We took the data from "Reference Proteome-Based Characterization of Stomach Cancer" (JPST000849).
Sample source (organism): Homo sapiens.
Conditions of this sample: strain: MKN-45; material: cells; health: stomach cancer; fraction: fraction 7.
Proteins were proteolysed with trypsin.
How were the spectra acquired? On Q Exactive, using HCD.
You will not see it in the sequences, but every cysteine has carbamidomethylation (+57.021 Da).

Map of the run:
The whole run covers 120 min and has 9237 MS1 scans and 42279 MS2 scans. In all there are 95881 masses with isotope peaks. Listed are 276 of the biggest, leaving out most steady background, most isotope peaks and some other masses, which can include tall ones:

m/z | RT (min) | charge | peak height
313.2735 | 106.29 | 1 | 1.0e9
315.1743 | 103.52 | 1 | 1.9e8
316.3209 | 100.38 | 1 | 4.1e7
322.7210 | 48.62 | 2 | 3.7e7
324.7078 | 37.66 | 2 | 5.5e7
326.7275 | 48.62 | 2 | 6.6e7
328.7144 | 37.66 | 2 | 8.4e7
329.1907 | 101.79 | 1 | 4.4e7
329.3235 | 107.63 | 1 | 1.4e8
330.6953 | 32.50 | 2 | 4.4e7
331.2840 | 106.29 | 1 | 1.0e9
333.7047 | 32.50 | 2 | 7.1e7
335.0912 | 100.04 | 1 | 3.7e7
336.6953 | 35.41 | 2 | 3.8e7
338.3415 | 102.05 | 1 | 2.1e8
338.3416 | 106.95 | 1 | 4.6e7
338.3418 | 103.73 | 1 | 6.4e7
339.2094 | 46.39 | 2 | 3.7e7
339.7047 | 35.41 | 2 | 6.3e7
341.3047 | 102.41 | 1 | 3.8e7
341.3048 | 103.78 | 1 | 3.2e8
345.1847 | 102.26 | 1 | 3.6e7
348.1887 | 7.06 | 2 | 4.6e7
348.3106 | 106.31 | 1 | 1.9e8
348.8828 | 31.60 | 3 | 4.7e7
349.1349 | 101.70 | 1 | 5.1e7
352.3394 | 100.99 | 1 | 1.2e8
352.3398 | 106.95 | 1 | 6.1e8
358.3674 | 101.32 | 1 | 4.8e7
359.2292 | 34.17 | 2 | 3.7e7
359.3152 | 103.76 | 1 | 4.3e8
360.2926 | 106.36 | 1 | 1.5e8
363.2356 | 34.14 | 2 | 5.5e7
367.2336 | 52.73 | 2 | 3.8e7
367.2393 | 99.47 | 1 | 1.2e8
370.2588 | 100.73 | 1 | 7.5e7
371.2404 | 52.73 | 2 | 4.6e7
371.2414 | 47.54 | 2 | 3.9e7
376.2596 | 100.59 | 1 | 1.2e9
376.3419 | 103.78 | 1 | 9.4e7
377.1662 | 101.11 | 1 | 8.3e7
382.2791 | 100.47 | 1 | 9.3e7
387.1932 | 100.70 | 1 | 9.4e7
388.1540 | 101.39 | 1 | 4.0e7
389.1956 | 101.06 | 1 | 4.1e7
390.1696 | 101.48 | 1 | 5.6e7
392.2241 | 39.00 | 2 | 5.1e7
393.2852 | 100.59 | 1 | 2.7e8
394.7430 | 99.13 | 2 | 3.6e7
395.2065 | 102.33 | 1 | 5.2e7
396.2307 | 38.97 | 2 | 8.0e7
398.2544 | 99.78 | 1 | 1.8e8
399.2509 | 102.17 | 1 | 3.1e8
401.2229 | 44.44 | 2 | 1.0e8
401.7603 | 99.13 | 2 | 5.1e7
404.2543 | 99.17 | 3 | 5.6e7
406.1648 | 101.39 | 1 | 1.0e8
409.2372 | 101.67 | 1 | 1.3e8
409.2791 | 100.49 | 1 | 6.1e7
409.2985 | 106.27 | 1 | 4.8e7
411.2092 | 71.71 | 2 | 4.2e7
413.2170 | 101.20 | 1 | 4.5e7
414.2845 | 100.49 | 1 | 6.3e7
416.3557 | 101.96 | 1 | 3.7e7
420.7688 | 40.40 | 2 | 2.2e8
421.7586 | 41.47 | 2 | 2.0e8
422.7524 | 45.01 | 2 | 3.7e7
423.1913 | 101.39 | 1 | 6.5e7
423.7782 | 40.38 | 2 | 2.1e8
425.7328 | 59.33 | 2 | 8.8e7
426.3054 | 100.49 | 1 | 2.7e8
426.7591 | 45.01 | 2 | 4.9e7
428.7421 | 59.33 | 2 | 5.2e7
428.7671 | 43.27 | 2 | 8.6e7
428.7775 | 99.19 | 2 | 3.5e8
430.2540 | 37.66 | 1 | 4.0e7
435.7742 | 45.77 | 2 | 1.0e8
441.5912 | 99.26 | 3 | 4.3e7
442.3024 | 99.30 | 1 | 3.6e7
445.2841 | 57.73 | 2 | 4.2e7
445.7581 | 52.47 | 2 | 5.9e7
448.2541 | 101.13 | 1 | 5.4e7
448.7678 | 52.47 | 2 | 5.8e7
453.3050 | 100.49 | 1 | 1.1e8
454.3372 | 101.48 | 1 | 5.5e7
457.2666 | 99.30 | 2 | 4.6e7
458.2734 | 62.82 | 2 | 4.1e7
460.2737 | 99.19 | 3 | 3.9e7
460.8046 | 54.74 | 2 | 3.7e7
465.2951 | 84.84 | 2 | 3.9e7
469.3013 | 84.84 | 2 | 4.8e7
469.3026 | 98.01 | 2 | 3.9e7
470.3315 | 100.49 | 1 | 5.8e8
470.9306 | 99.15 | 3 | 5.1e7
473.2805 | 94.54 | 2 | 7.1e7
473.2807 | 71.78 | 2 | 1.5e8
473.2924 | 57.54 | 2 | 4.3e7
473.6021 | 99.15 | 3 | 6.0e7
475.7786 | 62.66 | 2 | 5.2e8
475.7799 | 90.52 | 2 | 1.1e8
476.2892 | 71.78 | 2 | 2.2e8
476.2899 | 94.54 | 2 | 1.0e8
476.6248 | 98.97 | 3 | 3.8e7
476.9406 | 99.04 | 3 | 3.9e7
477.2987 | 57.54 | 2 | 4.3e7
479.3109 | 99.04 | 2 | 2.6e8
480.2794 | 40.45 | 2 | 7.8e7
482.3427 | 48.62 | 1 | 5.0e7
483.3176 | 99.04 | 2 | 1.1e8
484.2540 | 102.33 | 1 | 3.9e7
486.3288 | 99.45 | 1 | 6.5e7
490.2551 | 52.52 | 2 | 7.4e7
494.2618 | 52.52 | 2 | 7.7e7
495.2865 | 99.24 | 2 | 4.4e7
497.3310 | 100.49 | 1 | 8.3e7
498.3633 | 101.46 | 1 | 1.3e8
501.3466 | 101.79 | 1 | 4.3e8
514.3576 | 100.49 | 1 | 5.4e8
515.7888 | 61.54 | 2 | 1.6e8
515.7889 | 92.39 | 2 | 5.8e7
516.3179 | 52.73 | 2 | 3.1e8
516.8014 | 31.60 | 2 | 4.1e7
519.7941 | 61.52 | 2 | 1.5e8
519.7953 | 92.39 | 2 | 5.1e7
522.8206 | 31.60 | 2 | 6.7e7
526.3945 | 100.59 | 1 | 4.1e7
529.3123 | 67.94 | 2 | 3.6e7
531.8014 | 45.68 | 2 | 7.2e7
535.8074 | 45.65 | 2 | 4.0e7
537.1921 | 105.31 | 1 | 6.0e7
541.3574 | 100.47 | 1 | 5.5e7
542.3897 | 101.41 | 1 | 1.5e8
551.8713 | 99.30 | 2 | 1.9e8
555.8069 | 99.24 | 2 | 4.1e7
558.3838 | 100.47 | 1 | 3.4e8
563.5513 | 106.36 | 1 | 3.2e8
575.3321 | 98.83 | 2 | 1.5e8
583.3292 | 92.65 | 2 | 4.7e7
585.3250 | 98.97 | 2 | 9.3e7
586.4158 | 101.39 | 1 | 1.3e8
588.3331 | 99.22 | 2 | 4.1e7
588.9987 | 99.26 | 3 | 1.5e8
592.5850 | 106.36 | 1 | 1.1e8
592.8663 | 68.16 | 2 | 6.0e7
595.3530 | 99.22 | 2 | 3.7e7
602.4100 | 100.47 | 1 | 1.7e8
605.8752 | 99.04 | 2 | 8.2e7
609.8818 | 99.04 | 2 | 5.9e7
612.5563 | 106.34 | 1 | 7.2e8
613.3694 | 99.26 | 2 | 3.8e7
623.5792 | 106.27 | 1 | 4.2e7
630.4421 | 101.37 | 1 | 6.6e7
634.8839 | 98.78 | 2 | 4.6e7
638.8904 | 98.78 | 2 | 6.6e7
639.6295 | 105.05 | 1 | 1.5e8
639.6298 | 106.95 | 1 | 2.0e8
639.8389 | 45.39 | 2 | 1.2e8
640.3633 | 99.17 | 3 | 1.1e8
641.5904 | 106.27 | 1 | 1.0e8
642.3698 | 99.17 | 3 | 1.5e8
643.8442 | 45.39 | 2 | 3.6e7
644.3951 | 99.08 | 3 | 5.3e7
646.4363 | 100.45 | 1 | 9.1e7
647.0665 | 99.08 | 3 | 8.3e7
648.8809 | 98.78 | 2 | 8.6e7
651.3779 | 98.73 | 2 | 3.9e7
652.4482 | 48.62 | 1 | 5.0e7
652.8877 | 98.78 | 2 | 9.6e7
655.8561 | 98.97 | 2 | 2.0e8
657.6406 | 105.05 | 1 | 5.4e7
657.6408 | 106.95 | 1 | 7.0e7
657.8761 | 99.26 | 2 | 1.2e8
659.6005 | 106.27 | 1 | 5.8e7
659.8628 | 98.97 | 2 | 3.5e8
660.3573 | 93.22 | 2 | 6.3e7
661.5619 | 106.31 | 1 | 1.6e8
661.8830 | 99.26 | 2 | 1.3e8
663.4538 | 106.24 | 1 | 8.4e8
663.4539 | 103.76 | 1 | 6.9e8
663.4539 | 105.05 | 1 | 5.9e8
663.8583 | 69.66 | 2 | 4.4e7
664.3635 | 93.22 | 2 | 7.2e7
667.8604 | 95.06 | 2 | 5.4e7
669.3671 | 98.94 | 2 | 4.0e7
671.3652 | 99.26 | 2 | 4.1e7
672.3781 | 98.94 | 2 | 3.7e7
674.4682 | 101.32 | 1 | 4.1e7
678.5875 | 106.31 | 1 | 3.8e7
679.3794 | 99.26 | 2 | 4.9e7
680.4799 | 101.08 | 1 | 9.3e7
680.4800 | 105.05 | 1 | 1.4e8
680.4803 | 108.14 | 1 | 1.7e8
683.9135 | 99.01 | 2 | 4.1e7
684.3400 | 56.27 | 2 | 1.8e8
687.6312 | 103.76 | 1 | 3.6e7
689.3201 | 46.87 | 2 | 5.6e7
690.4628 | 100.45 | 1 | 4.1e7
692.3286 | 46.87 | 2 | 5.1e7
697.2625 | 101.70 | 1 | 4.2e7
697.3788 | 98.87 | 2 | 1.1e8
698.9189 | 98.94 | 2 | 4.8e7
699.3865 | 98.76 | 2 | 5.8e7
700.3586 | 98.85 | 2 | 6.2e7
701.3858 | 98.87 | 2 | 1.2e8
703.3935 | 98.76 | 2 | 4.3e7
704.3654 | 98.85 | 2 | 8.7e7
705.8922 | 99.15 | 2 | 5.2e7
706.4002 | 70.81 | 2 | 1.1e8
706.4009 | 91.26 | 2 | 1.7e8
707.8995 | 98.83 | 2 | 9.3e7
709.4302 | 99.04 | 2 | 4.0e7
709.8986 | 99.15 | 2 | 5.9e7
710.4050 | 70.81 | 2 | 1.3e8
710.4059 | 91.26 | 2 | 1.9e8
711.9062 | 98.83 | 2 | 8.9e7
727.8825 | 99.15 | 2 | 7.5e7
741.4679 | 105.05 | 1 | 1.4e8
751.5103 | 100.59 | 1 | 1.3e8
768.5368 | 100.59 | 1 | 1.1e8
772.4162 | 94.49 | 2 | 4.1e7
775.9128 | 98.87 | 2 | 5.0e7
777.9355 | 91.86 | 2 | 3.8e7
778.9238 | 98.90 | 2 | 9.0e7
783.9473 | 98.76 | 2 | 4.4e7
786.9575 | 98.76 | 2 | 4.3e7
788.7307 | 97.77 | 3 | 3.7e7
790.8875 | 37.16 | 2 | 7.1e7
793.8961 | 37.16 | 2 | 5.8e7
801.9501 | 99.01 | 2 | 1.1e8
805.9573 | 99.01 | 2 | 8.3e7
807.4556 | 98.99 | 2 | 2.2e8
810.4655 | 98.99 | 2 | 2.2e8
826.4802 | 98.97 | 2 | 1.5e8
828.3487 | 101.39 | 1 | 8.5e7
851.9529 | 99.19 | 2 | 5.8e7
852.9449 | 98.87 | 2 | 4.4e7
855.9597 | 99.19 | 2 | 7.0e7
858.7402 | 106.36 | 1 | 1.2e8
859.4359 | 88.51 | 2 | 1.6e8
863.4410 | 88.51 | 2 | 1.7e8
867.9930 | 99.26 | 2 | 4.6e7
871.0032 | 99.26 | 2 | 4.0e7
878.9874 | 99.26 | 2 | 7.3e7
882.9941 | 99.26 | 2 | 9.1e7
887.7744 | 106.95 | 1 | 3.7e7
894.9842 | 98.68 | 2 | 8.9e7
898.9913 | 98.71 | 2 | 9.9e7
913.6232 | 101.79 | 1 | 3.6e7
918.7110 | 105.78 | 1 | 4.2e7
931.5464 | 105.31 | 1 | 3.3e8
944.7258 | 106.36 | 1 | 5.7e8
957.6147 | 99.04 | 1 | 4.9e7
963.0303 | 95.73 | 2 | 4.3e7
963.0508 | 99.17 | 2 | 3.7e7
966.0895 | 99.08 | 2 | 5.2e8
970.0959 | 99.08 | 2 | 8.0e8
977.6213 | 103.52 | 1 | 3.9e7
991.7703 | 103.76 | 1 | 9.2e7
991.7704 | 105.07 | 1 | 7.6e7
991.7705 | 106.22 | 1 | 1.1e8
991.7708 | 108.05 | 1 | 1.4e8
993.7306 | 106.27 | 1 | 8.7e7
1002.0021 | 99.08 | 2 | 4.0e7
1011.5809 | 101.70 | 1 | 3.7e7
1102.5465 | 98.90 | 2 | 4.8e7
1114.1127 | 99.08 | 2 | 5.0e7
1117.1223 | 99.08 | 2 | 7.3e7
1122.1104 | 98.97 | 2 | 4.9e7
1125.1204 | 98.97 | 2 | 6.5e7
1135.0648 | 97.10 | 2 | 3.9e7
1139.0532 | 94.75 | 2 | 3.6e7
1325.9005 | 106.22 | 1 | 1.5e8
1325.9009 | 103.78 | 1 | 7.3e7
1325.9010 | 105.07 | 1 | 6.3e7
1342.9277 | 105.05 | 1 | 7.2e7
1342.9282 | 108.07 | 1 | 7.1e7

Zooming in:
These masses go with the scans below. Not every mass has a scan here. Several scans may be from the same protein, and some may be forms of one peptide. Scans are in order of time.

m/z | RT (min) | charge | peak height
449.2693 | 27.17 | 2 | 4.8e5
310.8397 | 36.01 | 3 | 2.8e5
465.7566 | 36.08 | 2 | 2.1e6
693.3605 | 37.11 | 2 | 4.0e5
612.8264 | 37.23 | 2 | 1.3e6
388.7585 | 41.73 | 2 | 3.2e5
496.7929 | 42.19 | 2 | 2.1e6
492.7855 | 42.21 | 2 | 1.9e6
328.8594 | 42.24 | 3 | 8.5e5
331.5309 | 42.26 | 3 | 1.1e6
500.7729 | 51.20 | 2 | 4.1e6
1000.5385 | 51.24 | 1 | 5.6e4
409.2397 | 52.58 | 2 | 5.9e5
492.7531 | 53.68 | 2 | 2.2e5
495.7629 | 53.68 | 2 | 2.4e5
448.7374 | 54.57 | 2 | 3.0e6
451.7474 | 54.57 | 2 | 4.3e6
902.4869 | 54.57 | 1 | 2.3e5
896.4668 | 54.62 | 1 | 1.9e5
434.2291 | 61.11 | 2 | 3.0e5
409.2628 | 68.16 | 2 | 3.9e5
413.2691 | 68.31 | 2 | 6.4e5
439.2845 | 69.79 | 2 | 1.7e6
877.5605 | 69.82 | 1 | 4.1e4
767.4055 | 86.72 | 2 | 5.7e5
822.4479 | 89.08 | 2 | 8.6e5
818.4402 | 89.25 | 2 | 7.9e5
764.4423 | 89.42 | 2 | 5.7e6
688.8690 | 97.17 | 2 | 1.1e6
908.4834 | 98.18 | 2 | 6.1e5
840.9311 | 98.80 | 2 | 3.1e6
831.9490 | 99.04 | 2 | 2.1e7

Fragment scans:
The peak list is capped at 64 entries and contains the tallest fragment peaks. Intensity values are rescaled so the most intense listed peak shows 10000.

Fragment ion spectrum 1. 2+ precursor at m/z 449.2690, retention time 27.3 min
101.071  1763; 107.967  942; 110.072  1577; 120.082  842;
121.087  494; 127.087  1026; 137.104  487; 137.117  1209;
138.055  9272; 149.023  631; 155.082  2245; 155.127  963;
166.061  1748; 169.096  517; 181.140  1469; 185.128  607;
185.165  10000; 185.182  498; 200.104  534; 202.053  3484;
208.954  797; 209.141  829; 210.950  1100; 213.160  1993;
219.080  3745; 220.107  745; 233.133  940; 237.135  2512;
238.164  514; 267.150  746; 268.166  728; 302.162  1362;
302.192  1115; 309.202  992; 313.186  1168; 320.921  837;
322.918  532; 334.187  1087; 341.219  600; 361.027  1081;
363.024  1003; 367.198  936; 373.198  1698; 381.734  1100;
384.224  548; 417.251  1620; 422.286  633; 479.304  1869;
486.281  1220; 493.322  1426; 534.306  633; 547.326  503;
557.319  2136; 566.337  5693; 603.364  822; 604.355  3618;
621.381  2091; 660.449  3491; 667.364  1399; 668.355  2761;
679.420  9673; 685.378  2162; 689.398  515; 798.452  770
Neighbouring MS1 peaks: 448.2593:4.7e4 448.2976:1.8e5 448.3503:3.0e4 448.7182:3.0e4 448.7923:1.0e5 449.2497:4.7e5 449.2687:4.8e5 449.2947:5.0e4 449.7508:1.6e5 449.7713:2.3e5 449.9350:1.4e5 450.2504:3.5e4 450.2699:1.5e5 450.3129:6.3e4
Marked peaks:
- y1+ +K[Label:13C(6)15N(2)], 155.127
- y2+ +M[Oxidation], 302.162
- y3+ +A, 373.198
- y4+ +L, 486.281
- y5+ +A, 557.319
- y6+ +Q, 685.378
- y7+ +I, 798.452
- b2+ +VI, 213.160
- b3+ +Q, 341.219
- y1-H2O+, 137.117
- y2-CH4SO+, 238.164
- y3-CH4SO+, 309.202
- y4-CH4SO+, 422.286
- y5-CH4SO+, 493.322
- y6-CH4SO+, 621.381
- y6-NH3+, 668.355
- a2+, 185.165
- internal IQA, 313.186
- internal QALA, 384.224
- Q immonium, 101.071
Putative IDs:
1. VIQALAM[Oxidation]K[Label:13C(6)15N(2)]	secure, 99%

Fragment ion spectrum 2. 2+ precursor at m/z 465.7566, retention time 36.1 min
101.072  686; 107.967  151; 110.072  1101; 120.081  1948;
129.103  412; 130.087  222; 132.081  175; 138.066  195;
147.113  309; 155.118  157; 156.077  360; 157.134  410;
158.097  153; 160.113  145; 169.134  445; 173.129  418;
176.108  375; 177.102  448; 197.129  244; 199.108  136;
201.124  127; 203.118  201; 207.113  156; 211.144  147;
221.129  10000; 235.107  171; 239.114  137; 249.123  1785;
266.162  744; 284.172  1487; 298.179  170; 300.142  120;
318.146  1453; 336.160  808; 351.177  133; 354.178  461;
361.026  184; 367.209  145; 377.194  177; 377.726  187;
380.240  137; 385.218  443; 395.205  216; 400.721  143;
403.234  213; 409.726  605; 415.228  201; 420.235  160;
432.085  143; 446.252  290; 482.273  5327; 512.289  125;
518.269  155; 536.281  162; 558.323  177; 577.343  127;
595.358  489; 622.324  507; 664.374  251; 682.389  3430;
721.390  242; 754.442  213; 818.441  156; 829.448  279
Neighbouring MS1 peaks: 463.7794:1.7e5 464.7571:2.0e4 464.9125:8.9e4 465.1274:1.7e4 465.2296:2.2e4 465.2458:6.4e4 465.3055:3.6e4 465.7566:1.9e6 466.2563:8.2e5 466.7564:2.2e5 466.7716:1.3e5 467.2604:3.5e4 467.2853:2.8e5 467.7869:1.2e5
Marked peaks:
- y1+ +K, 147.113
- y2+ +H, 284.172
- y3+ +T, 385.218
- y4+ +P, 482.273
- y5+ +I, 595.358
- y5++, 298.179
- y6+ +S, 682.389
- y7+ +F, 829.448
- y7++, 415.228
- b2+ +TF, 249.123
- b3+ +S, 336.160
- y1-H2O+, 129.103
- y1-NH3+, 130.087
- y2-H2O+, 266.162
- y3-H2O+, 367.209
- y5-H2O+, 577.343
- y6-H2O+, 664.374
- b3-H2O+, 318.146
- a2+, 221.129
- internal SI-CO, 173.129
- internal PT, 199.108
- internal SI, 201.124
- internal FS-CO, 207.113
- internal IP, 211.144
- internal FS, 235.107
- internal TH, 239.114
- H immonium, 110.072
- F immonium, 120.081
Putative IDs:
1. TFSIPTHK	secure, 99%

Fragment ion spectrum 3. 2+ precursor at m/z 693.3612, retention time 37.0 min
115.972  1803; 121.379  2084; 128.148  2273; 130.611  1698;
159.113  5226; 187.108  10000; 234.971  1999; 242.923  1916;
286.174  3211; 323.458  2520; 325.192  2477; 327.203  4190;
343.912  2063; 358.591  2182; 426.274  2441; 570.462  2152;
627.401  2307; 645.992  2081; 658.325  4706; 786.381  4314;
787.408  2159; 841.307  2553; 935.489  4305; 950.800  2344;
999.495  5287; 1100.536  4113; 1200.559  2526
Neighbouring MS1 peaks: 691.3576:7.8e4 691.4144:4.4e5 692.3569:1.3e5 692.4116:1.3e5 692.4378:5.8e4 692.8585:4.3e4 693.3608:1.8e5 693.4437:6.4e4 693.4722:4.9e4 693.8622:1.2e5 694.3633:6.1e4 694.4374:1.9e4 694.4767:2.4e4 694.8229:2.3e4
Marked peaks:
- y3+ +GSR[Label:13C(6)], 325.192
- y6+ +SVM[Oxidation], 658.325
- y7+ +Q, 786.381
- y10+ +GGV, 999.495
- y11+ +T, 1100.536
- b2+ +SV, 187.108
- b3+ +V, 286.174
- y10-CH4SO+, 935.489
- a2+, 159.113
Putative IDs:
1. SVVTGGVQSVM[Oxidation]GSR[Label:13C(6)]	probable, 90%

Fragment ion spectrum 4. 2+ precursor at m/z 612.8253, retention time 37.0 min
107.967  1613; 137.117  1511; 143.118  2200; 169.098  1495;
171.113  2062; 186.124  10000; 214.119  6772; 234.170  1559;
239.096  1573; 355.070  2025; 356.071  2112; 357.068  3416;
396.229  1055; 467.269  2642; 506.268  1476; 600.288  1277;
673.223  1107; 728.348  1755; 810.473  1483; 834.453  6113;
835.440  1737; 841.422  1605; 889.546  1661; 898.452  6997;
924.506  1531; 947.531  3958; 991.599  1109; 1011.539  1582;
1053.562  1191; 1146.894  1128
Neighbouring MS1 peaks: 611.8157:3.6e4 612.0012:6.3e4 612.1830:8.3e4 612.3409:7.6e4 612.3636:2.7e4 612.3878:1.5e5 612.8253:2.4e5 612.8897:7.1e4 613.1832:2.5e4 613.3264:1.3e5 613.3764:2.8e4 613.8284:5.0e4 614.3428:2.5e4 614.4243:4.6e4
Marked peaks:
- y3+ +TNR[Label:13C(6)], 396.229
- y5+ +M[Oxidation]G, 600.288
- y6+ +Q, 728.348
- y7+ +L, 841.422
- y8+ +G, 898.452
- y9+ +I, 1011.539
- y9++, 506.268
- b2+ +NV, 214.119
- y8-CH4SO+, 834.453
- y9-CH4SO+, 947.531
- a2+, 186.124
- internal IG-CO, 143.118
- internal IG, 171.113
Putative IDs:
1. NVIGLQM[Oxidation]GTNR[Label:13C(6)]	secure, 99%

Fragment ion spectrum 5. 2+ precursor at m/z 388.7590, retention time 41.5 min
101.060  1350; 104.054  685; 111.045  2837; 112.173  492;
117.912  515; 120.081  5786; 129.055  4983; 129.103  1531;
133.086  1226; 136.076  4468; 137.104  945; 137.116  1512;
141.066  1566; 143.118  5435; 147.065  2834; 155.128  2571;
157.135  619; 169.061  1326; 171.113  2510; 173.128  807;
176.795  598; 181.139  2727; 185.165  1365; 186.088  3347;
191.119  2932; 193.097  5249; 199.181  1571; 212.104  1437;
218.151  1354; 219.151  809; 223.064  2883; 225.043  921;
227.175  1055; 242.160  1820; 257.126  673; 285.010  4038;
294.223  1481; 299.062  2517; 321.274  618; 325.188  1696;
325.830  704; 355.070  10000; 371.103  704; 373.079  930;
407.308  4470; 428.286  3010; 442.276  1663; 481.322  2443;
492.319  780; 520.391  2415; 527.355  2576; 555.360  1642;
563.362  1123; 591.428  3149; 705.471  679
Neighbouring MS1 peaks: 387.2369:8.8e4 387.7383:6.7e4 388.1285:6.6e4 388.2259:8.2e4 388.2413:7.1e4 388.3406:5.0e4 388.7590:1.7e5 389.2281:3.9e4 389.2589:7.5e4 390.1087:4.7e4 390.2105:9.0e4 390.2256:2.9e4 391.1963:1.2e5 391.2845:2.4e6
Marked peaks:
- y1+ +R[Label:13C(6)], 181.139
- y2+ +I, 294.223
- y3+ +L, 407.308
- y4+ +L, 520.391
- y5+ +A, 591.428
- y6+ +N, 705.471
- b2+ +AN, 186.088
- b3+ +A, 257.126
- b2-NH3+, 169.061
Putative IDs:
1. ANALLIR[Label:13C(6)]	secure, 99%

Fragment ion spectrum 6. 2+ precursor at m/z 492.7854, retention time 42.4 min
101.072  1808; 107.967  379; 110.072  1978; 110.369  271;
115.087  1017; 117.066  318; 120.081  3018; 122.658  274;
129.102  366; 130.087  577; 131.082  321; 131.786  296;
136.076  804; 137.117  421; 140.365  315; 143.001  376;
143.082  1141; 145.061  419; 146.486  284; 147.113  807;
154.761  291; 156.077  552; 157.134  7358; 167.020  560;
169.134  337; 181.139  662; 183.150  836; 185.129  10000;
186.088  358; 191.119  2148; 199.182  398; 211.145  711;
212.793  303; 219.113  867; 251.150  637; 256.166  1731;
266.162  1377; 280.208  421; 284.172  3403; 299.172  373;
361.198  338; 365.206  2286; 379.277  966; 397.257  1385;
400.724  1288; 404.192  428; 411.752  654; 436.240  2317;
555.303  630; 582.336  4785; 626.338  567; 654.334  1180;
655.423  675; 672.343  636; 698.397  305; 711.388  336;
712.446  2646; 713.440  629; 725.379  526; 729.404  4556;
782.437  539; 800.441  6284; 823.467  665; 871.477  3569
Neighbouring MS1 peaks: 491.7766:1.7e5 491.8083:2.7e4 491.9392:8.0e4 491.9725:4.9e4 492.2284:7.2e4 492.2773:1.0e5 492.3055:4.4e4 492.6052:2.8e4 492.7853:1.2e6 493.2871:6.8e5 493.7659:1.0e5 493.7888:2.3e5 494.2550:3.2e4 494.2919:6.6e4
Marked peaks:
- y1+ +K, 147.113
- y2+ +H, 284.172
- y3+ +L, 397.257
- y5+ +GQ, 582.336
- y6+ +F, 729.404
- y6++, 365.206
- y7+ +A, 800.441
- y7++, 400.724
- y8+ +A, 871.477
- y8++, 436.240
- b2+ +LA, 185.129
- b3+ +A, 256.166
- y1-H2O+, 129.102
- y1-NH3+, 130.087
- y2-H2O+, 266.162
- a2+, 157.134
- internal AA-CO, 115.087
- internal AA, 143.082
- internal GQ, 186.088
- internal AF-CO, 191.119
- internal AF, 219.113
- internal LH, 251.150
- internal GQL, 299.172
- internal AFGQ, 404.192
- Q immonium, 101.072
- H immonium, 110.072
- F immonium, 120.081
Putative IDs:
1. LAAFGQLHK	secure, 99%

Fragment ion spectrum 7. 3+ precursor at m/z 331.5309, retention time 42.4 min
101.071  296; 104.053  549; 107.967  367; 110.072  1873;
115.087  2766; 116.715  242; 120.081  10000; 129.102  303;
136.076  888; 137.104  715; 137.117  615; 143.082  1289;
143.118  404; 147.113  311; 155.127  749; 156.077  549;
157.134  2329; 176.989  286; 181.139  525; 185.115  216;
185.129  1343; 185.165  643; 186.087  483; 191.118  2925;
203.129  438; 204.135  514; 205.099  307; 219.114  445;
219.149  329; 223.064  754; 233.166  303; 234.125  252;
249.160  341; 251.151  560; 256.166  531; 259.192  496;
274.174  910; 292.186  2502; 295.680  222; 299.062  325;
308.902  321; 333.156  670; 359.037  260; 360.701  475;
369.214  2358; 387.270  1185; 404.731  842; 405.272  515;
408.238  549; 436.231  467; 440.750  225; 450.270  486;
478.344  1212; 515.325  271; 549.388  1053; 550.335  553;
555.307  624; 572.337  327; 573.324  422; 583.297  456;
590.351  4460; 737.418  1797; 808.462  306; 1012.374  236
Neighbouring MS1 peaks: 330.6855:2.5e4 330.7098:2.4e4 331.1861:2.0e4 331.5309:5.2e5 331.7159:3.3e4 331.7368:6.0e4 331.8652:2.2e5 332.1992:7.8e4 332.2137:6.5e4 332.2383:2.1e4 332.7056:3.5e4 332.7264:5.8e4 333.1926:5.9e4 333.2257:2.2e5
Relative to scan 6, this peptide measures about 8.01 Da heavier. Recurring here: scan 6's b2+ and b3+. Shifted by that mass: scan 6's y1+ to 155.127, y2+ to 292.186, y3+ to 405.272, y5+ to 590.351, y6+ to 737.418.
Marked peaks:
- y1+ +K[Label:13C(6)15N(2)], 155.127
- y2+ +H, 292.186
- y3+ +L, 405.272
- y5+ +GQ, 590.351
- y5++, 295.680
- y6+ +F, 737.418
- y6++, 369.214
- y7+ +A, 808.462
- y7++, 404.731
- b2+ +LA, 185.129
- b3+ +A, 256.166
- y1-H2O+, 137.117
- y2-H2O+, 274.174
- y5-NH3+, 573.324
- y6-NH3++, 360.701
- a2+, 157.134
- internal AA-CO, 115.087
- internal AA, 143.082
- internal GQ, 186.087
- internal AF-CO, 191.118
- internal FG, 205.099
- internal AF, 219.114
- internal LH, 251.151
- internal FGQ, 333.156
- internal GQLH, 436.231
- Q immonium, 101.071
- H immonium, 110.072
- F immonium, 120.081
Putative IDs:
1. LAAFGQLHK[Label:13C(6)15N(2)]	secure, 99%

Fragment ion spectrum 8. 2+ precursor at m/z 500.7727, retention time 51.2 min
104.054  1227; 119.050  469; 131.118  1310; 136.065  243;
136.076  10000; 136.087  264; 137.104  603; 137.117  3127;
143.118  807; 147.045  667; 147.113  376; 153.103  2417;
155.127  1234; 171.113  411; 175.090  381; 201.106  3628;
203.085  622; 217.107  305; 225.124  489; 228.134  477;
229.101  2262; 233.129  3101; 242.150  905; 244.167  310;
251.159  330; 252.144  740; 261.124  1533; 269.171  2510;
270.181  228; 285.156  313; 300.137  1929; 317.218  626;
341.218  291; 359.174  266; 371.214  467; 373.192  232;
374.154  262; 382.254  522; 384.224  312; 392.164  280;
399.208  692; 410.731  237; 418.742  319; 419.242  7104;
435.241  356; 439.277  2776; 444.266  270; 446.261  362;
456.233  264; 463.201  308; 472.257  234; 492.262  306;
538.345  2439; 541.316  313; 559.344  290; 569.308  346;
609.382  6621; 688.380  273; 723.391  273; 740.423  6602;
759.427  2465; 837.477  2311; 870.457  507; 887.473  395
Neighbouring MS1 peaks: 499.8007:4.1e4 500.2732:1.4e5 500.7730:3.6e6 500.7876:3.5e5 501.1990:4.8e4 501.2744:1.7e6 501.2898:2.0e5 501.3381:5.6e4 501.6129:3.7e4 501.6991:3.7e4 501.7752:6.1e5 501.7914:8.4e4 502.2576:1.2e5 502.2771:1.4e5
Marked peaks:
- y1+ +K[Label:13C(6)15N(2)], 155.127
- y2+ +N, 269.171
- y3+ +L, 382.254
- y4+ +G, 439.277
- y5+ +V, 538.345
- y6+ +A, 609.382
- y7+ +M, 740.423
- y8+ +P, 837.477
- y8++, 419.242
- b2+ +YP, 261.124
- b3+ +M, 392.164
- b4+ +A, 463.201
- y1-H2O+, 137.117
- y2-H2O+, 251.159
- y2-NH3+, 252.144
- y7-NH3+, 723.391
- y8-NH3++, 410.731
- b3-H2O+, 374.154
- a2+, 233.129
- prec-NH3++, 492.262
- internal AV-CO, 143.118
- internal AV, 171.113
- internal MA-CO, 175.090
- internal PM-CO, 201.106
- internal MA, 203.085
- internal LN, 228.134
- internal PM, 229.101
- internal VGL, 270.181
- internal GLN, 285.156
- internal PMA, 300.137
- internal AVGL, 341.218
- internal MAVG, 359.174
- internal VGLN, 384.224
- internal PMAV, 399.208
- M immonium, 104.054
- Y immonium, 136.076
Putative IDs:
1. YPMAVGLNK[Label:13C(6)15N(2)]	secure, 99%

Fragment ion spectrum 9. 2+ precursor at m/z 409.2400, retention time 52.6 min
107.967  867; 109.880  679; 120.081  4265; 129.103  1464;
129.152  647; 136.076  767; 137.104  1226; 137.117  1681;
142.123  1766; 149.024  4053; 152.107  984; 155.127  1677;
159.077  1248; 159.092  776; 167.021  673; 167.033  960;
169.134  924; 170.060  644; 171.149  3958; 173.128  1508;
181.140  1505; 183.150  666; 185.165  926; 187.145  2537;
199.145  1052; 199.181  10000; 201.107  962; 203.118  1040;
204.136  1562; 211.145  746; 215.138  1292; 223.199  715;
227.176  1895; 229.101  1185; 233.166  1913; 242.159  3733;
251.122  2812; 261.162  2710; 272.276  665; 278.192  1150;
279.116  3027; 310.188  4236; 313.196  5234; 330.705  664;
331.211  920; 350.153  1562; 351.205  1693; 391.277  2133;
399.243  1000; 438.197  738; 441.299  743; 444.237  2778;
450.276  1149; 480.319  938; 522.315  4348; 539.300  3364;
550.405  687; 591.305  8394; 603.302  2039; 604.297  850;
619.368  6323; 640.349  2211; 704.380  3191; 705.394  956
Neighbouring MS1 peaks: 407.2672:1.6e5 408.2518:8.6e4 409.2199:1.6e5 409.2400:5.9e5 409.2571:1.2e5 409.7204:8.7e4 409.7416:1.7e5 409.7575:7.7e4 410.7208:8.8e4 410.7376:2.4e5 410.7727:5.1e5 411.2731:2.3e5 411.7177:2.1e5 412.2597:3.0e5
Marked peaks:
- y1+ +K[Label:13C(6)15N(2)], 155.127
- y2+ +S, 242.159
- y3+ +A, 313.196
- y4+ +M, 444.237
- y5+ +F, 591.305
- b2+ +II, 227.176
- y1-H2O+, 137.117
- a2+, 199.181
- internal FMA, 350.153
- F immonium, 120.081
Putative IDs:
1. IIFMASK[Label:13C(6)15N(2)]	secure, 99%

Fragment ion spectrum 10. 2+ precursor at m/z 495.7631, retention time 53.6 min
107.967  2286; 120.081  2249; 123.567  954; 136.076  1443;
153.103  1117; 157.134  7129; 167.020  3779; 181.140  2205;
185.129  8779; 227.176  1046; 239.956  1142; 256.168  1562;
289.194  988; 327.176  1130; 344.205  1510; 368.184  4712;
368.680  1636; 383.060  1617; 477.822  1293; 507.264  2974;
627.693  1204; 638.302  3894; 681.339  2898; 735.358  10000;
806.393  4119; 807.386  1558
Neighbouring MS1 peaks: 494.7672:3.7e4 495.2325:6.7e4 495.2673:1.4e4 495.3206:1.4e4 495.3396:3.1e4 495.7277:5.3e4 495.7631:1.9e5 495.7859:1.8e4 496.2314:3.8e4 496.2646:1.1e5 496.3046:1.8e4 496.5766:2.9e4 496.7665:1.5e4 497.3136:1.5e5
Marked peaks:
- y1+ +R[Label:13C(6)], 181.140
- y2+ +Y, 344.205
- y3+ +Y, 507.264
- y4+ +M, 638.302
- y5+ +P, 735.358
- y5++, 368.184
- y6+ +A, 806.393
- b2+ +AL, 185.129
- b3+ +A, 256.168
- y2-NH3+, 327.176
- a2+, 157.134
- Y immonium, 136.076
Putative IDs:
1. ALAPMYYR[Label:13C(6)]	secure, 99%

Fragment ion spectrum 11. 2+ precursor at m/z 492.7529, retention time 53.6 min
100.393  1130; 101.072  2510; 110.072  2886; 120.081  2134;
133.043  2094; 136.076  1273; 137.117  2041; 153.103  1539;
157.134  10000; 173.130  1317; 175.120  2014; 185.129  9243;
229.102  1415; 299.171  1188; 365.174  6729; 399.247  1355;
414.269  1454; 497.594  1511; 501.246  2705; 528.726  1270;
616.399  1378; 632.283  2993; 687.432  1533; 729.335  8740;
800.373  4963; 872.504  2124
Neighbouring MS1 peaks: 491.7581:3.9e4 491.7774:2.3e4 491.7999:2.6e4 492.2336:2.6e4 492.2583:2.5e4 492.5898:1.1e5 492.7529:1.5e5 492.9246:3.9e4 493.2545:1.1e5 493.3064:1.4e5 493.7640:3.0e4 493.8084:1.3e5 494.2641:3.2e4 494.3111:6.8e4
Against scan 10, this peptide measures about 6.02 Da lighter. Shared peaks include that scan's b2+. Shifted by that mass, divided by the ion's charge: that scan's y1+ to 175.120, y3+ to 501.246, y4+ to 632.283, y5+ to 729.335, y5++ to 365.174.
Marked peaks:
- y1+ +R, 175.120
- y3+ +YY, 501.246
- y4+ +M, 632.283
- y5+ +P, 729.335
- y5++, 365.174
- y6+ +A, 800.373
- b2+ +AL, 185.129
- a2+, 157.134
- internal PM, 229.102
- Y immonium, 136.076
Putative IDs:
1. ALAPMYYR	secure, 98%

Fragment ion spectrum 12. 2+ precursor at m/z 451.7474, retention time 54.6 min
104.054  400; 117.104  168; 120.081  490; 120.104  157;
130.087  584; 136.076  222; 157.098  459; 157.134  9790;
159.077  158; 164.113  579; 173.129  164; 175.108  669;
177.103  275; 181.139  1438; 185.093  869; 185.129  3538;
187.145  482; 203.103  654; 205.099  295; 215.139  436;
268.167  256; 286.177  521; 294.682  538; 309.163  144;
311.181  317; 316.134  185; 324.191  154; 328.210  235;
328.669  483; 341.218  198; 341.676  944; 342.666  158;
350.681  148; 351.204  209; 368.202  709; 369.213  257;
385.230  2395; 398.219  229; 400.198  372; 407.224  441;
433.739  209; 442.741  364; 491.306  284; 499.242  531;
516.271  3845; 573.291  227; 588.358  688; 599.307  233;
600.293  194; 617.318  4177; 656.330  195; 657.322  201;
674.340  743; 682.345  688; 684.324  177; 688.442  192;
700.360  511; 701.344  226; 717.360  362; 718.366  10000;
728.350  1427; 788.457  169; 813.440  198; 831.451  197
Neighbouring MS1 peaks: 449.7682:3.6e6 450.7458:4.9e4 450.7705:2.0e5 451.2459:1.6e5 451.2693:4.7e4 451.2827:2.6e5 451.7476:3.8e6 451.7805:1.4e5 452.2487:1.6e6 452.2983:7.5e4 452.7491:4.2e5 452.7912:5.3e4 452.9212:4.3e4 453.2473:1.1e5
Marked peaks:
- y1+ +R[Label:13C(6)], 181.139
- y2+ +F, 328.210
- y3+ +G, 385.230
- y4+ +M, 516.271
- y5+ +T, 617.318
- y5++, 309.163
- y6+ +T, 718.366
- y7+ +L, 831.451
- b2+ +AL, 185.129
- b3+ +T, 286.177
- y1-NH3+, 164.113
- y2-NH3+, 311.181
- y3-NH3+, 368.202
- y4-NH3+, 499.242
- y5-H2O+, 599.307
- y5-NH3+, 600.293
- y6-H2O+, 700.360
- y6-NH3+, 701.344
- y6-H2O++, 350.681
- y7-H2O+, 813.440
- y7-H2O++, 407.224
- b3-H2O+, 268.167
- b4-H2O+, 369.213
- a2+, 157.134
- prec-H2O++, 442.741
- internal TT-CO, 175.108
- internal GF-CO, 177.103
- internal TT-H2O, 185.093
- internal LT-CO, 187.145
- internal TT, 203.103
- internal GF, 205.099
- internal LT, 215.139
- M immonium, 104.054
- F immonium, 120.081
Putative IDs:
1. ALTTMGFR[Label:13C(6)]	secure, 99%

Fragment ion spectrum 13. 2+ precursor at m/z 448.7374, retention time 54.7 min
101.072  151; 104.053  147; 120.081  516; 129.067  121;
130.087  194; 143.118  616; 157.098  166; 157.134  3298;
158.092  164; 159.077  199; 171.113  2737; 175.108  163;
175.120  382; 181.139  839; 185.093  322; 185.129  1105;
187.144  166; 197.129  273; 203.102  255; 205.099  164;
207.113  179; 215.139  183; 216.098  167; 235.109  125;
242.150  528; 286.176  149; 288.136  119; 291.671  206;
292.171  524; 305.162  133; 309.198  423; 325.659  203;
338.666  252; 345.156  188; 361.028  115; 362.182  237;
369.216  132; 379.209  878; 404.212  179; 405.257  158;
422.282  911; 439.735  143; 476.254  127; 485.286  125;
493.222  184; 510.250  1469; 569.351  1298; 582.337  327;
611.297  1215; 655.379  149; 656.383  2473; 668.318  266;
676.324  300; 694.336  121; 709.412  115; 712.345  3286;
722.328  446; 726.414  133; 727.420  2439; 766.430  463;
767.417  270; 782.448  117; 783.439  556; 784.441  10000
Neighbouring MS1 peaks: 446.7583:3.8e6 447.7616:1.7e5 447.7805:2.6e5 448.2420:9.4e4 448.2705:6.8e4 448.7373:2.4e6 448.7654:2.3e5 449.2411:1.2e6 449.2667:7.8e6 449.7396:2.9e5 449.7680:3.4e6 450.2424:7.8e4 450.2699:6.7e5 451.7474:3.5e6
Relative to scan 12, this peptide measures about 6.02 Da lighter. Shared peaks include scan 12's b2+ and b3+. Shifted by that mass: scan 12's y1+ to 175.120, y3+ to 379.209, y4+ to 510.250, y5+ to 611.297, y6+ to 712.345.
Marked peaks:
- y1+ +R, 175.120
- y3+ +GF, 379.209
- y4+ +M, 510.250
- y5+ +T, 611.297
- y6+ +T, 712.345
- b2+ +AL, 185.129
- b3+ +T, 286.176
- y1-NH3+, 158.092
- y2-NH3+, 305.162
- y3-NH3+, 362.182
- y4-NH3+, 493.222
- y6-H2O+, 694.336
- y7-H2O++, 404.212
- b4-H2O+, 369.216
- a2+, 157.134
- prec-H2O++, 439.735
- M immonium, 104.053
- F immonium, 120.081
Putative IDs:
1. ALTTMGFR	secure, 98%

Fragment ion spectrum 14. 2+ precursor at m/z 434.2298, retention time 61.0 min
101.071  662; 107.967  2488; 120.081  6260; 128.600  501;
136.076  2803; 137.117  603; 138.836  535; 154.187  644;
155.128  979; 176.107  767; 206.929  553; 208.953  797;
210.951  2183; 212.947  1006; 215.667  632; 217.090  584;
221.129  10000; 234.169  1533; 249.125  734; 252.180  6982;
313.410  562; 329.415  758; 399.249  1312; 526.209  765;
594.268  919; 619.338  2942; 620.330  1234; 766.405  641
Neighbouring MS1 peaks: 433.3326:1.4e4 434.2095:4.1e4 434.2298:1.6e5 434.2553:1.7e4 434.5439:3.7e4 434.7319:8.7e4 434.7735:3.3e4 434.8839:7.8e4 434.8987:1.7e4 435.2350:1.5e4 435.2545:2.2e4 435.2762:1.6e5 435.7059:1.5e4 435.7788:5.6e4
Marked peaks:
- y1+ +K[Label:13C(6)15N(2)], 155.128
- y2+ +P, 252.180
- y3+ +F, 399.249
- y5+ +GY, 619.338
- y6+ +F, 766.405
- b2+ +TF, 249.125
- y1-H2O+, 137.117
- y2-H2O+, 234.169
- a2+, 221.129
- F immonium, 120.081
- Y immonium, 136.076
Putative IDs:
1. TFGYFPK[Label:13C(6)15N(2)]	secure, 99%

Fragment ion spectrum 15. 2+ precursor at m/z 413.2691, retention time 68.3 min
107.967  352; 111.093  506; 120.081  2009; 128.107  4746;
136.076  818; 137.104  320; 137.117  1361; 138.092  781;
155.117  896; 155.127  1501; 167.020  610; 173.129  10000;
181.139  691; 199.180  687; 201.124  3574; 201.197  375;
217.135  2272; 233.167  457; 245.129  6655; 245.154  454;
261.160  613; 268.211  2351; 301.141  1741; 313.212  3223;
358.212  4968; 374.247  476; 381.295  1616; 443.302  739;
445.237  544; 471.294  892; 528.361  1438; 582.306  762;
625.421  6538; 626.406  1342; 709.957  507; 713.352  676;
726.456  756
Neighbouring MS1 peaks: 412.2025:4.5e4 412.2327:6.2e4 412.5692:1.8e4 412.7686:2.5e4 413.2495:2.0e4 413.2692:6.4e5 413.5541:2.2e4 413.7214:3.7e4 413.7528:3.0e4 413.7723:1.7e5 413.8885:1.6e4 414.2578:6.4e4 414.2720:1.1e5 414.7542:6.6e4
Marked peaks:
- y1+ +K[Label:13C(6)15N(2)], 155.127
- y2+ +L, 268.211
- y3+ +I, 381.295
- y4+ +F, 528.361
- y5+ +P, 625.421
- y5++, 313.212
- y6+ +T, 726.456
- b2+ +VT, 201.124
- b4+ +PF, 445.237
- y1-H2O+, 137.117
- a2+, 173.129
- internal PF-CO, 217.135
- internal FI-CO, 233.167
- internal PF, 245.129
- internal FI, 261.160
- internal PFI, 358.212
- internal FIL, 374.247
- internal PFIL, 471.294
- F immonium, 120.081
Putative IDs:
1. VTPFILK[Label:13C(6)15N(2)]	secure, 99%

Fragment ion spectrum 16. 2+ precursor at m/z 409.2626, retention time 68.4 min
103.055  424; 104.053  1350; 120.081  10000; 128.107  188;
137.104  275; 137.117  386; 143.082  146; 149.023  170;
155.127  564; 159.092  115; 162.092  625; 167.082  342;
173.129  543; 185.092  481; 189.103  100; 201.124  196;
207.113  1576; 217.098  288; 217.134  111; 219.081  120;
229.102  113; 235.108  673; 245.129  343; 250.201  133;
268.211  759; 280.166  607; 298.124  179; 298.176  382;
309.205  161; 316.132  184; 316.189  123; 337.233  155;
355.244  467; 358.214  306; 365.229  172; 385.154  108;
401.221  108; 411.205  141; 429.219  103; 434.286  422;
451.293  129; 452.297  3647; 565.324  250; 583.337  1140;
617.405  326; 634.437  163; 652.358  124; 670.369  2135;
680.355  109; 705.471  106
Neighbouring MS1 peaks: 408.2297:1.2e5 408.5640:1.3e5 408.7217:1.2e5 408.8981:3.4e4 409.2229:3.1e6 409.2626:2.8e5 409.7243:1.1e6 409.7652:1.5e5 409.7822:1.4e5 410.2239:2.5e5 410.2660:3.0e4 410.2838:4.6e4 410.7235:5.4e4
Marked peaks:
- y5+, 617.405
- y5++, 309.205
- b2+ +VT, 201.124
- b3+ +P, 298.176
- b3-H2O+, 280.166
- a2+, 173.129
- internal PFI, 358.214
- F immonium, 120.081
Putative IDs:
1. VTPFILK	uncertain, 40%

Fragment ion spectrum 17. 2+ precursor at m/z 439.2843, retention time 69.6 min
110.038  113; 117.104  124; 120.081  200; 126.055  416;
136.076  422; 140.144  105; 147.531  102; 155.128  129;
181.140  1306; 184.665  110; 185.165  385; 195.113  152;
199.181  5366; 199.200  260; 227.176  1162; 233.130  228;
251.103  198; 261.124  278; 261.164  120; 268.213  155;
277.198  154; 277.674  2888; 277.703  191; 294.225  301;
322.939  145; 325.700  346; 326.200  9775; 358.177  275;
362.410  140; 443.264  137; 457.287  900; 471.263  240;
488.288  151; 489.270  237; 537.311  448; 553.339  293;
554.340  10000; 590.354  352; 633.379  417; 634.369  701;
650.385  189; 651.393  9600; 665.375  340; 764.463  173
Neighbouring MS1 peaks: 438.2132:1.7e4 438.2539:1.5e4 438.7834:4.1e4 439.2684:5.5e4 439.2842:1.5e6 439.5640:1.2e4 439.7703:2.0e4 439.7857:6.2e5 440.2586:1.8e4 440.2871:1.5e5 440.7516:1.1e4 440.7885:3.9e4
Marked peaks:
- y1+ +R[Label:13C(6)], 181.140
- y2+ +L, 294.225
- y3+ +Y, 457.287
- y4+ +P, 554.340
- y4++, 277.674
- y5+ +P, 651.393
- y5++, 326.200
- b2+ +LL, 227.176
- y2-NH3+, 277.198
- y4-NH3+, 537.311
- y5-NH3+, 634.369
- a2+, 199.181
- internal PP, 195.113
- internal PY-CO, 233.130
- internal PY, 261.124
- internal PPY, 358.177
- internal LPPY, 471.263
- Y immonium, 136.076
Putative IDs:
1. LLPPYLR[Label:13C(6)]	secure, 99%

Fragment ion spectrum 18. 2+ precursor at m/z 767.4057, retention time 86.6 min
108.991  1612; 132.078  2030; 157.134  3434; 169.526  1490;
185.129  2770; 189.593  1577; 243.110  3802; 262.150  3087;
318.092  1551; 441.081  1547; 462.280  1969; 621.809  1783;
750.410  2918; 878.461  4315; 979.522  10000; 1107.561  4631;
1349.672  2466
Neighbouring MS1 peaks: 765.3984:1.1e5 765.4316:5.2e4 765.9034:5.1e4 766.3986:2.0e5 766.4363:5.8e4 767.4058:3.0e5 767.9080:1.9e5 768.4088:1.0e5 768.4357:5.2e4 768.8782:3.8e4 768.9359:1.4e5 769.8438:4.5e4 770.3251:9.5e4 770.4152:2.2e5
Marked peaks:
- y2+ +SR, 262.150
- y6+, 750.410
- y8+ +GA, 878.461
- y9+ +T, 979.522
- y10+ +Q, 1107.561
- y12+ +NQ, 1349.672
- b2+ +AI, 185.129
- a2+, 157.134
Putative IDs:
1. AINQQTGAFVEISR	probable, 90%

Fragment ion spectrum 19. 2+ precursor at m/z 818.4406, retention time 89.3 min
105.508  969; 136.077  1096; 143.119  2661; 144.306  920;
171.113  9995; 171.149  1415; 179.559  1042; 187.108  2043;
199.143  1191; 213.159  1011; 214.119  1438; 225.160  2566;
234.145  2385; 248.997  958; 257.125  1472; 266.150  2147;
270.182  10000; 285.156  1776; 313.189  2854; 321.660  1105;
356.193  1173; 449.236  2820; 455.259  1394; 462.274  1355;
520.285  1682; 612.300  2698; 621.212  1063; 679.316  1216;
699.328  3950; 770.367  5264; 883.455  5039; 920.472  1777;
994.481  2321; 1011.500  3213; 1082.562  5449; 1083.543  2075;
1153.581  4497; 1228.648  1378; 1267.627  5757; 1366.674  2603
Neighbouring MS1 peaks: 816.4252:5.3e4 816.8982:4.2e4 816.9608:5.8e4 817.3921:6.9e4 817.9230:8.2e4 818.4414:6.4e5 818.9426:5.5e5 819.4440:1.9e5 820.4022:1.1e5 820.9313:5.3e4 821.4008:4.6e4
Marked peaks:
- y2+ +SK, 234.145
- y4+ +SQ, 449.236
- y5+ +Y, 612.300
- y6+ +S, 699.328
- y7+ +A, 770.367
- y8+ +L, 883.455
- y9+ +Q, 1011.500
- y10+ +A, 1082.562
- y11+ +A, 1153.581
- y12+ +N, 1267.627
- y13+ +V, 1366.674
- b2+ +AV, 171.113
- b3+ +V, 270.182
- y9-NH3+, 994.481
- a2+, 143.119
- internal VV-CO, 171.149
- internal VV, 199.143
- internal VN, 214.119
- internal NAA, 257.125
- internal VNA, 285.156
- internal VVN, 313.189
- internal VNAA, 356.193
- Y immonium, 136.077
Putative IDs:
1. AVVVNAAQLASYSQSK	secure, 99%

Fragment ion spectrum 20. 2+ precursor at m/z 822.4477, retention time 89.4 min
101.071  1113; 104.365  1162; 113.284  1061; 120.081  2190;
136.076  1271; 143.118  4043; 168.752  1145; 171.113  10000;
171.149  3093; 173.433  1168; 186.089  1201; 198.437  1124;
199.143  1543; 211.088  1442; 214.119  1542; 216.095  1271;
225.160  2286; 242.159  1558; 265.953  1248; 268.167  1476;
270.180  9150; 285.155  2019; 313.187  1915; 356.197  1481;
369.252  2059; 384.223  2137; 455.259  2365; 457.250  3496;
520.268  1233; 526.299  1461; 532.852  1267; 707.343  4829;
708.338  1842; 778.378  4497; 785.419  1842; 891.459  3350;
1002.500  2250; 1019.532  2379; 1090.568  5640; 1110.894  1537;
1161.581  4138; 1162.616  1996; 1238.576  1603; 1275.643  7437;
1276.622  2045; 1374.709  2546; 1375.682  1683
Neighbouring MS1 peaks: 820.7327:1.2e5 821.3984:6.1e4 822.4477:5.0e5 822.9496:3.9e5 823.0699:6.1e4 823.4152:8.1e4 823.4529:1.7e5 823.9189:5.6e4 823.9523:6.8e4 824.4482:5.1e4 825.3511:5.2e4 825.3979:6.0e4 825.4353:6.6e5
Compared with scan 19, the neutral mass is about 8.01 Da heavier. Shared peaks include scan 19's b2+ and b3+. Moved by the same mass: that scan's y2+ to 242.159, y4+ to 457.250, y6+ to 707.343, y7+ to 778.378, y8+ to 891.459.
Marked peaks:
- y2+ +SK[Label:13C(6)15N(2)], 242.159
- y4+ +SQ, 457.250
- y6+ +SY, 707.343
- y7+ +A, 778.378
- y8+ +L, 891.459
- y9+ +Q, 1019.532
- y10+ +A, 1090.568
- y11+ +A, 1161.581
- y12+ +N, 1275.643
- y13+ +V, 1374.709
- b2+ +AV, 171.113
- b3+ +V, 270.180
- b4+ +V, 369.252
- y9-NH3+, 1002.500
- a2+, 143.118
- internal VV-CO, 171.149
- internal NA, 186.089
- internal VV, 199.143
- internal VN, 214.119
- internal VNA, 285.155
- internal VVN, 313.187
- internal VVNA, 384.223
- Q immonium, 101.071
- Y immonium, 136.076
Putative IDs:
1. AVVVNAAQLASYSQSK[Label:13C(6)15N(2)]	secure, 99%

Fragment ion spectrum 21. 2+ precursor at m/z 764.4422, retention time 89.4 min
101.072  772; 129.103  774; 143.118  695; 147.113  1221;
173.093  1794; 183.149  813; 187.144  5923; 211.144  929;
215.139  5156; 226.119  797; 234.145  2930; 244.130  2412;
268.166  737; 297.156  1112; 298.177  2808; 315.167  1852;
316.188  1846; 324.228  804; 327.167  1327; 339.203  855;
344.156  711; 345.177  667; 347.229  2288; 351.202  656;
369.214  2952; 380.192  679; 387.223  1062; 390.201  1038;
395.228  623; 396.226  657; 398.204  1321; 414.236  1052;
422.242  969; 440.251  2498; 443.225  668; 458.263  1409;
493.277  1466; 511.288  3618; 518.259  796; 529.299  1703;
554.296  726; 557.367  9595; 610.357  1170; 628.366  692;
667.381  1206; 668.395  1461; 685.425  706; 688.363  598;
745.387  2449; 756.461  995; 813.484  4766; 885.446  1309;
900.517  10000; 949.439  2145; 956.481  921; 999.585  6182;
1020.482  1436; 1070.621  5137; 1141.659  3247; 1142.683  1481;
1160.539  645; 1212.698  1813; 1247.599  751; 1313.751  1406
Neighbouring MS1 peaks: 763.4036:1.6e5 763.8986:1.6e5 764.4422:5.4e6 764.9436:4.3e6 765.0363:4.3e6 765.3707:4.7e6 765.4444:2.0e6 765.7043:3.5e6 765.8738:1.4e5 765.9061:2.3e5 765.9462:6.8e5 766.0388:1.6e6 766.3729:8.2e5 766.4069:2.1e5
Marked peaks:
- y1+ +K, 147.113
- y2+ +S, 234.145
- y3+ +L, 347.229
- y5+ +PI, 557.367
- y6+ +Q, 685.425
- y7+ +A, 756.461
- y8+ +G, 813.484
- y9+ +S, 900.517
- y10+ +V, 999.585
- y11+ +A, 1070.621
- y12+ +A, 1141.659
- y13+ +A, 1212.698
- y14+ +T, 1313.751
- b2+ +TL, 215.139
- b3+ +T, 316.188
- b4+ +A, 387.223
- b5+ +A, 458.263
- b6+ +A, 529.299
- b7+ +V, 628.366
- y1-H2O+, 129.103
- y6-NH3+, 668.395
- b3-H2O+, 298.177
- b4-H2O+, 369.214
- b5-H2O+, 440.251
- b6-H2O+, 511.288
- b7-H2O+, 610.357
- a2+, 187.144
- internal TA, 173.093
- internal PI-CO, 183.149
- internal PI, 211.144
- internal QP, 226.119
- internal TAA, 244.130
- internal AQP, 297.156
- internal TAAA, 315.167
- internal PIL, 324.228
- internal QPI, 339.203
- internal SGAQ, 344.156
- Q immonium, 101.072
Putative IDs:
1. TLTAAAVSGAQPILSK	secure, 99%

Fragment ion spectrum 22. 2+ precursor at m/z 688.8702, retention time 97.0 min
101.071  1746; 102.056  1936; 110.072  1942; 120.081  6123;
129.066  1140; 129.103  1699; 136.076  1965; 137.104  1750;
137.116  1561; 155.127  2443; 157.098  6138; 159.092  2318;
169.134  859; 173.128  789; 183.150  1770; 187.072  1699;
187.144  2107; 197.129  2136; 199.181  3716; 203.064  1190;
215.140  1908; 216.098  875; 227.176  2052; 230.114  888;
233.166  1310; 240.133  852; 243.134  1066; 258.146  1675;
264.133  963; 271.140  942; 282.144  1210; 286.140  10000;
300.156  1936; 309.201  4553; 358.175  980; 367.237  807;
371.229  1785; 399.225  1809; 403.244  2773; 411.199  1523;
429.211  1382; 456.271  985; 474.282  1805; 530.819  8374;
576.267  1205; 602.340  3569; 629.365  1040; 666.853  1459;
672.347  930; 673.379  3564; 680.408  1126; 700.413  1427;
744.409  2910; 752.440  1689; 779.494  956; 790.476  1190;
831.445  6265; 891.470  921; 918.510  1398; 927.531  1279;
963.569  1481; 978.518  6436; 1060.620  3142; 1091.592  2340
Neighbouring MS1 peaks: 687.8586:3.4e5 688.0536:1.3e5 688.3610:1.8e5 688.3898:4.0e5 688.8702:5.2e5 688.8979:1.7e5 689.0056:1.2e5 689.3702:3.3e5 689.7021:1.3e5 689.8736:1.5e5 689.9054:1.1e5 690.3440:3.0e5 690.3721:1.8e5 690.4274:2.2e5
Marked peaks:
- y1+ +K[Label:13C(6)15N(2)], 155.127
- y3+ +FT, 403.244
- y4+ +A, 474.282
- y6+ +GA, 602.340
- y7+ +A, 673.379
- y8+ +A, 744.409
- y9+ +S, 831.445
- y10+ +F, 978.518
- y11+ +I, 1091.592
- b2+ +VG, 157.098
- b3+ +E, 286.140
- b4+ +I, 399.225
- y1-H2O+, 137.116
- y4-H2O+, 456.271
- a2+, 129.103
- a3+, 258.146
- a4+, 371.229
- internal AG-CO, 101.071
- internal AG, 129.066
- internal GE, 187.072
- internal EI-CO, 215.140
- internal SAA, 230.114
- internal EI, 243.134
- internal AAGA, 271.140
- internal GEI-H2O, 282.144
- internal GEI, 300.156
- E immonium, 102.056
- F immonium, 120.081
Putative IDs:
1. VGEIFSAAGAAFTK[Label:13C(6)15N(2)]	secure, 99%

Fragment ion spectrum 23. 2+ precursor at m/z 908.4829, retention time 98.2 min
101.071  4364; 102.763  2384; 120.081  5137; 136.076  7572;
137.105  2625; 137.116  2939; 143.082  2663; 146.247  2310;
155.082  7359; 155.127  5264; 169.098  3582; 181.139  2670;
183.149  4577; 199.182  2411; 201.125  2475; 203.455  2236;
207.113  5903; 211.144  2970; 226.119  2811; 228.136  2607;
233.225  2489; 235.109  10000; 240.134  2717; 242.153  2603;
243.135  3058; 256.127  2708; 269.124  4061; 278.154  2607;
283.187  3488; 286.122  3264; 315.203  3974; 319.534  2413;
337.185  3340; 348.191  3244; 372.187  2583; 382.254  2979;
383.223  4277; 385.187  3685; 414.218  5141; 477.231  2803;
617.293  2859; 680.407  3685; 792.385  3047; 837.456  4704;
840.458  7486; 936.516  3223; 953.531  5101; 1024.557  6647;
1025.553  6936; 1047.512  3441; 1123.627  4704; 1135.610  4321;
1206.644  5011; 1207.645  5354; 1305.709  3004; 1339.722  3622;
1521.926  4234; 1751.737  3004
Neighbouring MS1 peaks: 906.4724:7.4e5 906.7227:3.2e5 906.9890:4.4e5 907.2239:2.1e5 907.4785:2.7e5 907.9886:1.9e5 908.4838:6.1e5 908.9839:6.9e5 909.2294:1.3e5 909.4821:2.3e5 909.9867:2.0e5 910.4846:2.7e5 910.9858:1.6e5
Marked peaks:
- y1+ +K[Label:13C(6)15N(2)], 155.127
- y2+ +Q, 283.187
- y3+ +V, 382.254
- y7+, 840.458
- y8+ +I, 953.531
- y9+ +A, 1024.557
- y10+ +V, 1123.627
- y12+ +SE, 1339.722
- b2+ +AY, 235.109
- b3+ +L, 348.191
- b4+ +E, 477.231
- b7+ +SEV, 792.385
- y1-H2O+, 137.116
- y8-NH3+, 936.516
- a2+, 207.113
- Q immonium, 101.071
- Y immonium, 136.076
- y9+ iso1, 1025.553
Putative IDs:
1. AYLESEVAISEELVQK[Label:13C(6)15N(2)]	probable, 90%

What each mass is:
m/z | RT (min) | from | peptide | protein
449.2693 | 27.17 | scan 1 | VIQALAM[Oxidation]K[Label:13C(6)15N(2)] | LRPPRC
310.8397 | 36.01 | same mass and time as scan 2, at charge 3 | TFSIPTHK | KHSRP
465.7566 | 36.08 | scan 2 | TFSIPTHK | KHSRP
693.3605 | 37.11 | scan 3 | SVVTGGVQSVM[Oxidation]GSR[Label:13C(6)] | PLIN3
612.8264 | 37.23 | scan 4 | NVIGLQM[Oxidation]GTNR[Label:13C(6)] | TAGLN2
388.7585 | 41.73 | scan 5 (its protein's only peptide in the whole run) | ANALLIR[Label:13C(6)] | GNA11 (rests on one peptide)
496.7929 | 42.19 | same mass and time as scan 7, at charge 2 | LAAFGQLHK[Label:13C(6)15N(2)] | ILF3
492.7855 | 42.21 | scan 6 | LAAFGQLHK | ILF3
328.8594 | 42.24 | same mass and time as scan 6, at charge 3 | LAAFGQLHK | ILF3
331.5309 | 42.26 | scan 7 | LAAFGQLHK[Label:13C(6)15N(2)] | ILF3
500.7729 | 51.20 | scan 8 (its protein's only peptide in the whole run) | YPMAVGLNK[Label:13C(6)15N(2)] | RPL36 (rests on one peptide)
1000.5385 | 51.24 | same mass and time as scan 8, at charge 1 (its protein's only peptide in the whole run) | YPMAVGLNK[Label:13C(6)15N(2)] | RPL36 (rests on one peptide)
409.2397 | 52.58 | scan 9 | IIFMASK[Label:13C(6)15N(2)] | SUPT16H
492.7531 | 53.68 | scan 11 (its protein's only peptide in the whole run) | ALAPMYYR | RAB22A (rests on one peptide)
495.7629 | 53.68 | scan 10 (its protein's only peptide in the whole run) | ALAPMYYR[Label:13C(6)] | RAB22A (rests on one peptide)
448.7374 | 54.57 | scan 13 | ALTTMGFR | SRI
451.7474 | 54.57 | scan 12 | ALTTMGFR[Label:13C(6)] | SRI
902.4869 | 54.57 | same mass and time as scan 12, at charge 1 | ALTTMGFR[Label:13C(6)] | SRI
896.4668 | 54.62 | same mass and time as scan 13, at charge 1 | ALTTMGFR | SRI
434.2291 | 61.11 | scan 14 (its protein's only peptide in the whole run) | TFGYFPK[Label:13C(6)15N(2)] | MIA3 (rests on one peptide)
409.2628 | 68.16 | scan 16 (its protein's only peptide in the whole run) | VTPFILK (only a guess) | TOMM5, if the peptide is right (rests on one peptide)
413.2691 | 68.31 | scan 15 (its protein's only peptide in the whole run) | VTPFILK[Label:13C(6)15N(2)] | TOMM5 (rests on one peptide)
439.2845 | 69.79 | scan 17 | LLPPYLR[Label:13C(6)] | NAMPT
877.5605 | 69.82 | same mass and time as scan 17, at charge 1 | LLPPYLR[Label:13C(6)] | NAMPT
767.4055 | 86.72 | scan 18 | AINQQTGAFVEISR | KHSRP
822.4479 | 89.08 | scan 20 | AVVVNAAQLASYSQSK[Label:13C(6)15N(2)] | SLC25A11
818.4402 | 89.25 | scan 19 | AVVVNAAQLASYSQSK | SLC25A11
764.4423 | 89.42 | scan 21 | TLTAAAVSGAQPILSK | PLIN3
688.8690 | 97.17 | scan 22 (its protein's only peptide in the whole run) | VGEIFSAAGAAFTK[Label:13C(6)15N(2)] | BACC1 (rests on one peptide)
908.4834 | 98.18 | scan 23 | AYLESEVAISEELVQK[Label:13C(6)15N(2)] | RTN4
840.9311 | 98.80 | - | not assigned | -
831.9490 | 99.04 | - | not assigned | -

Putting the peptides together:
- Scans 2 and 18: 2 peptides of Far upstream element-binding protein 2 (KHSRP, Q92945). These scans cover residues 428-435 and 449-462 of its 711 residues.
- Scans 3 and 21: 2 peptides of Perilipin-3 (PLIN3, O60664). These scans cover residues 69-84 and 167-180 of its 434 residues.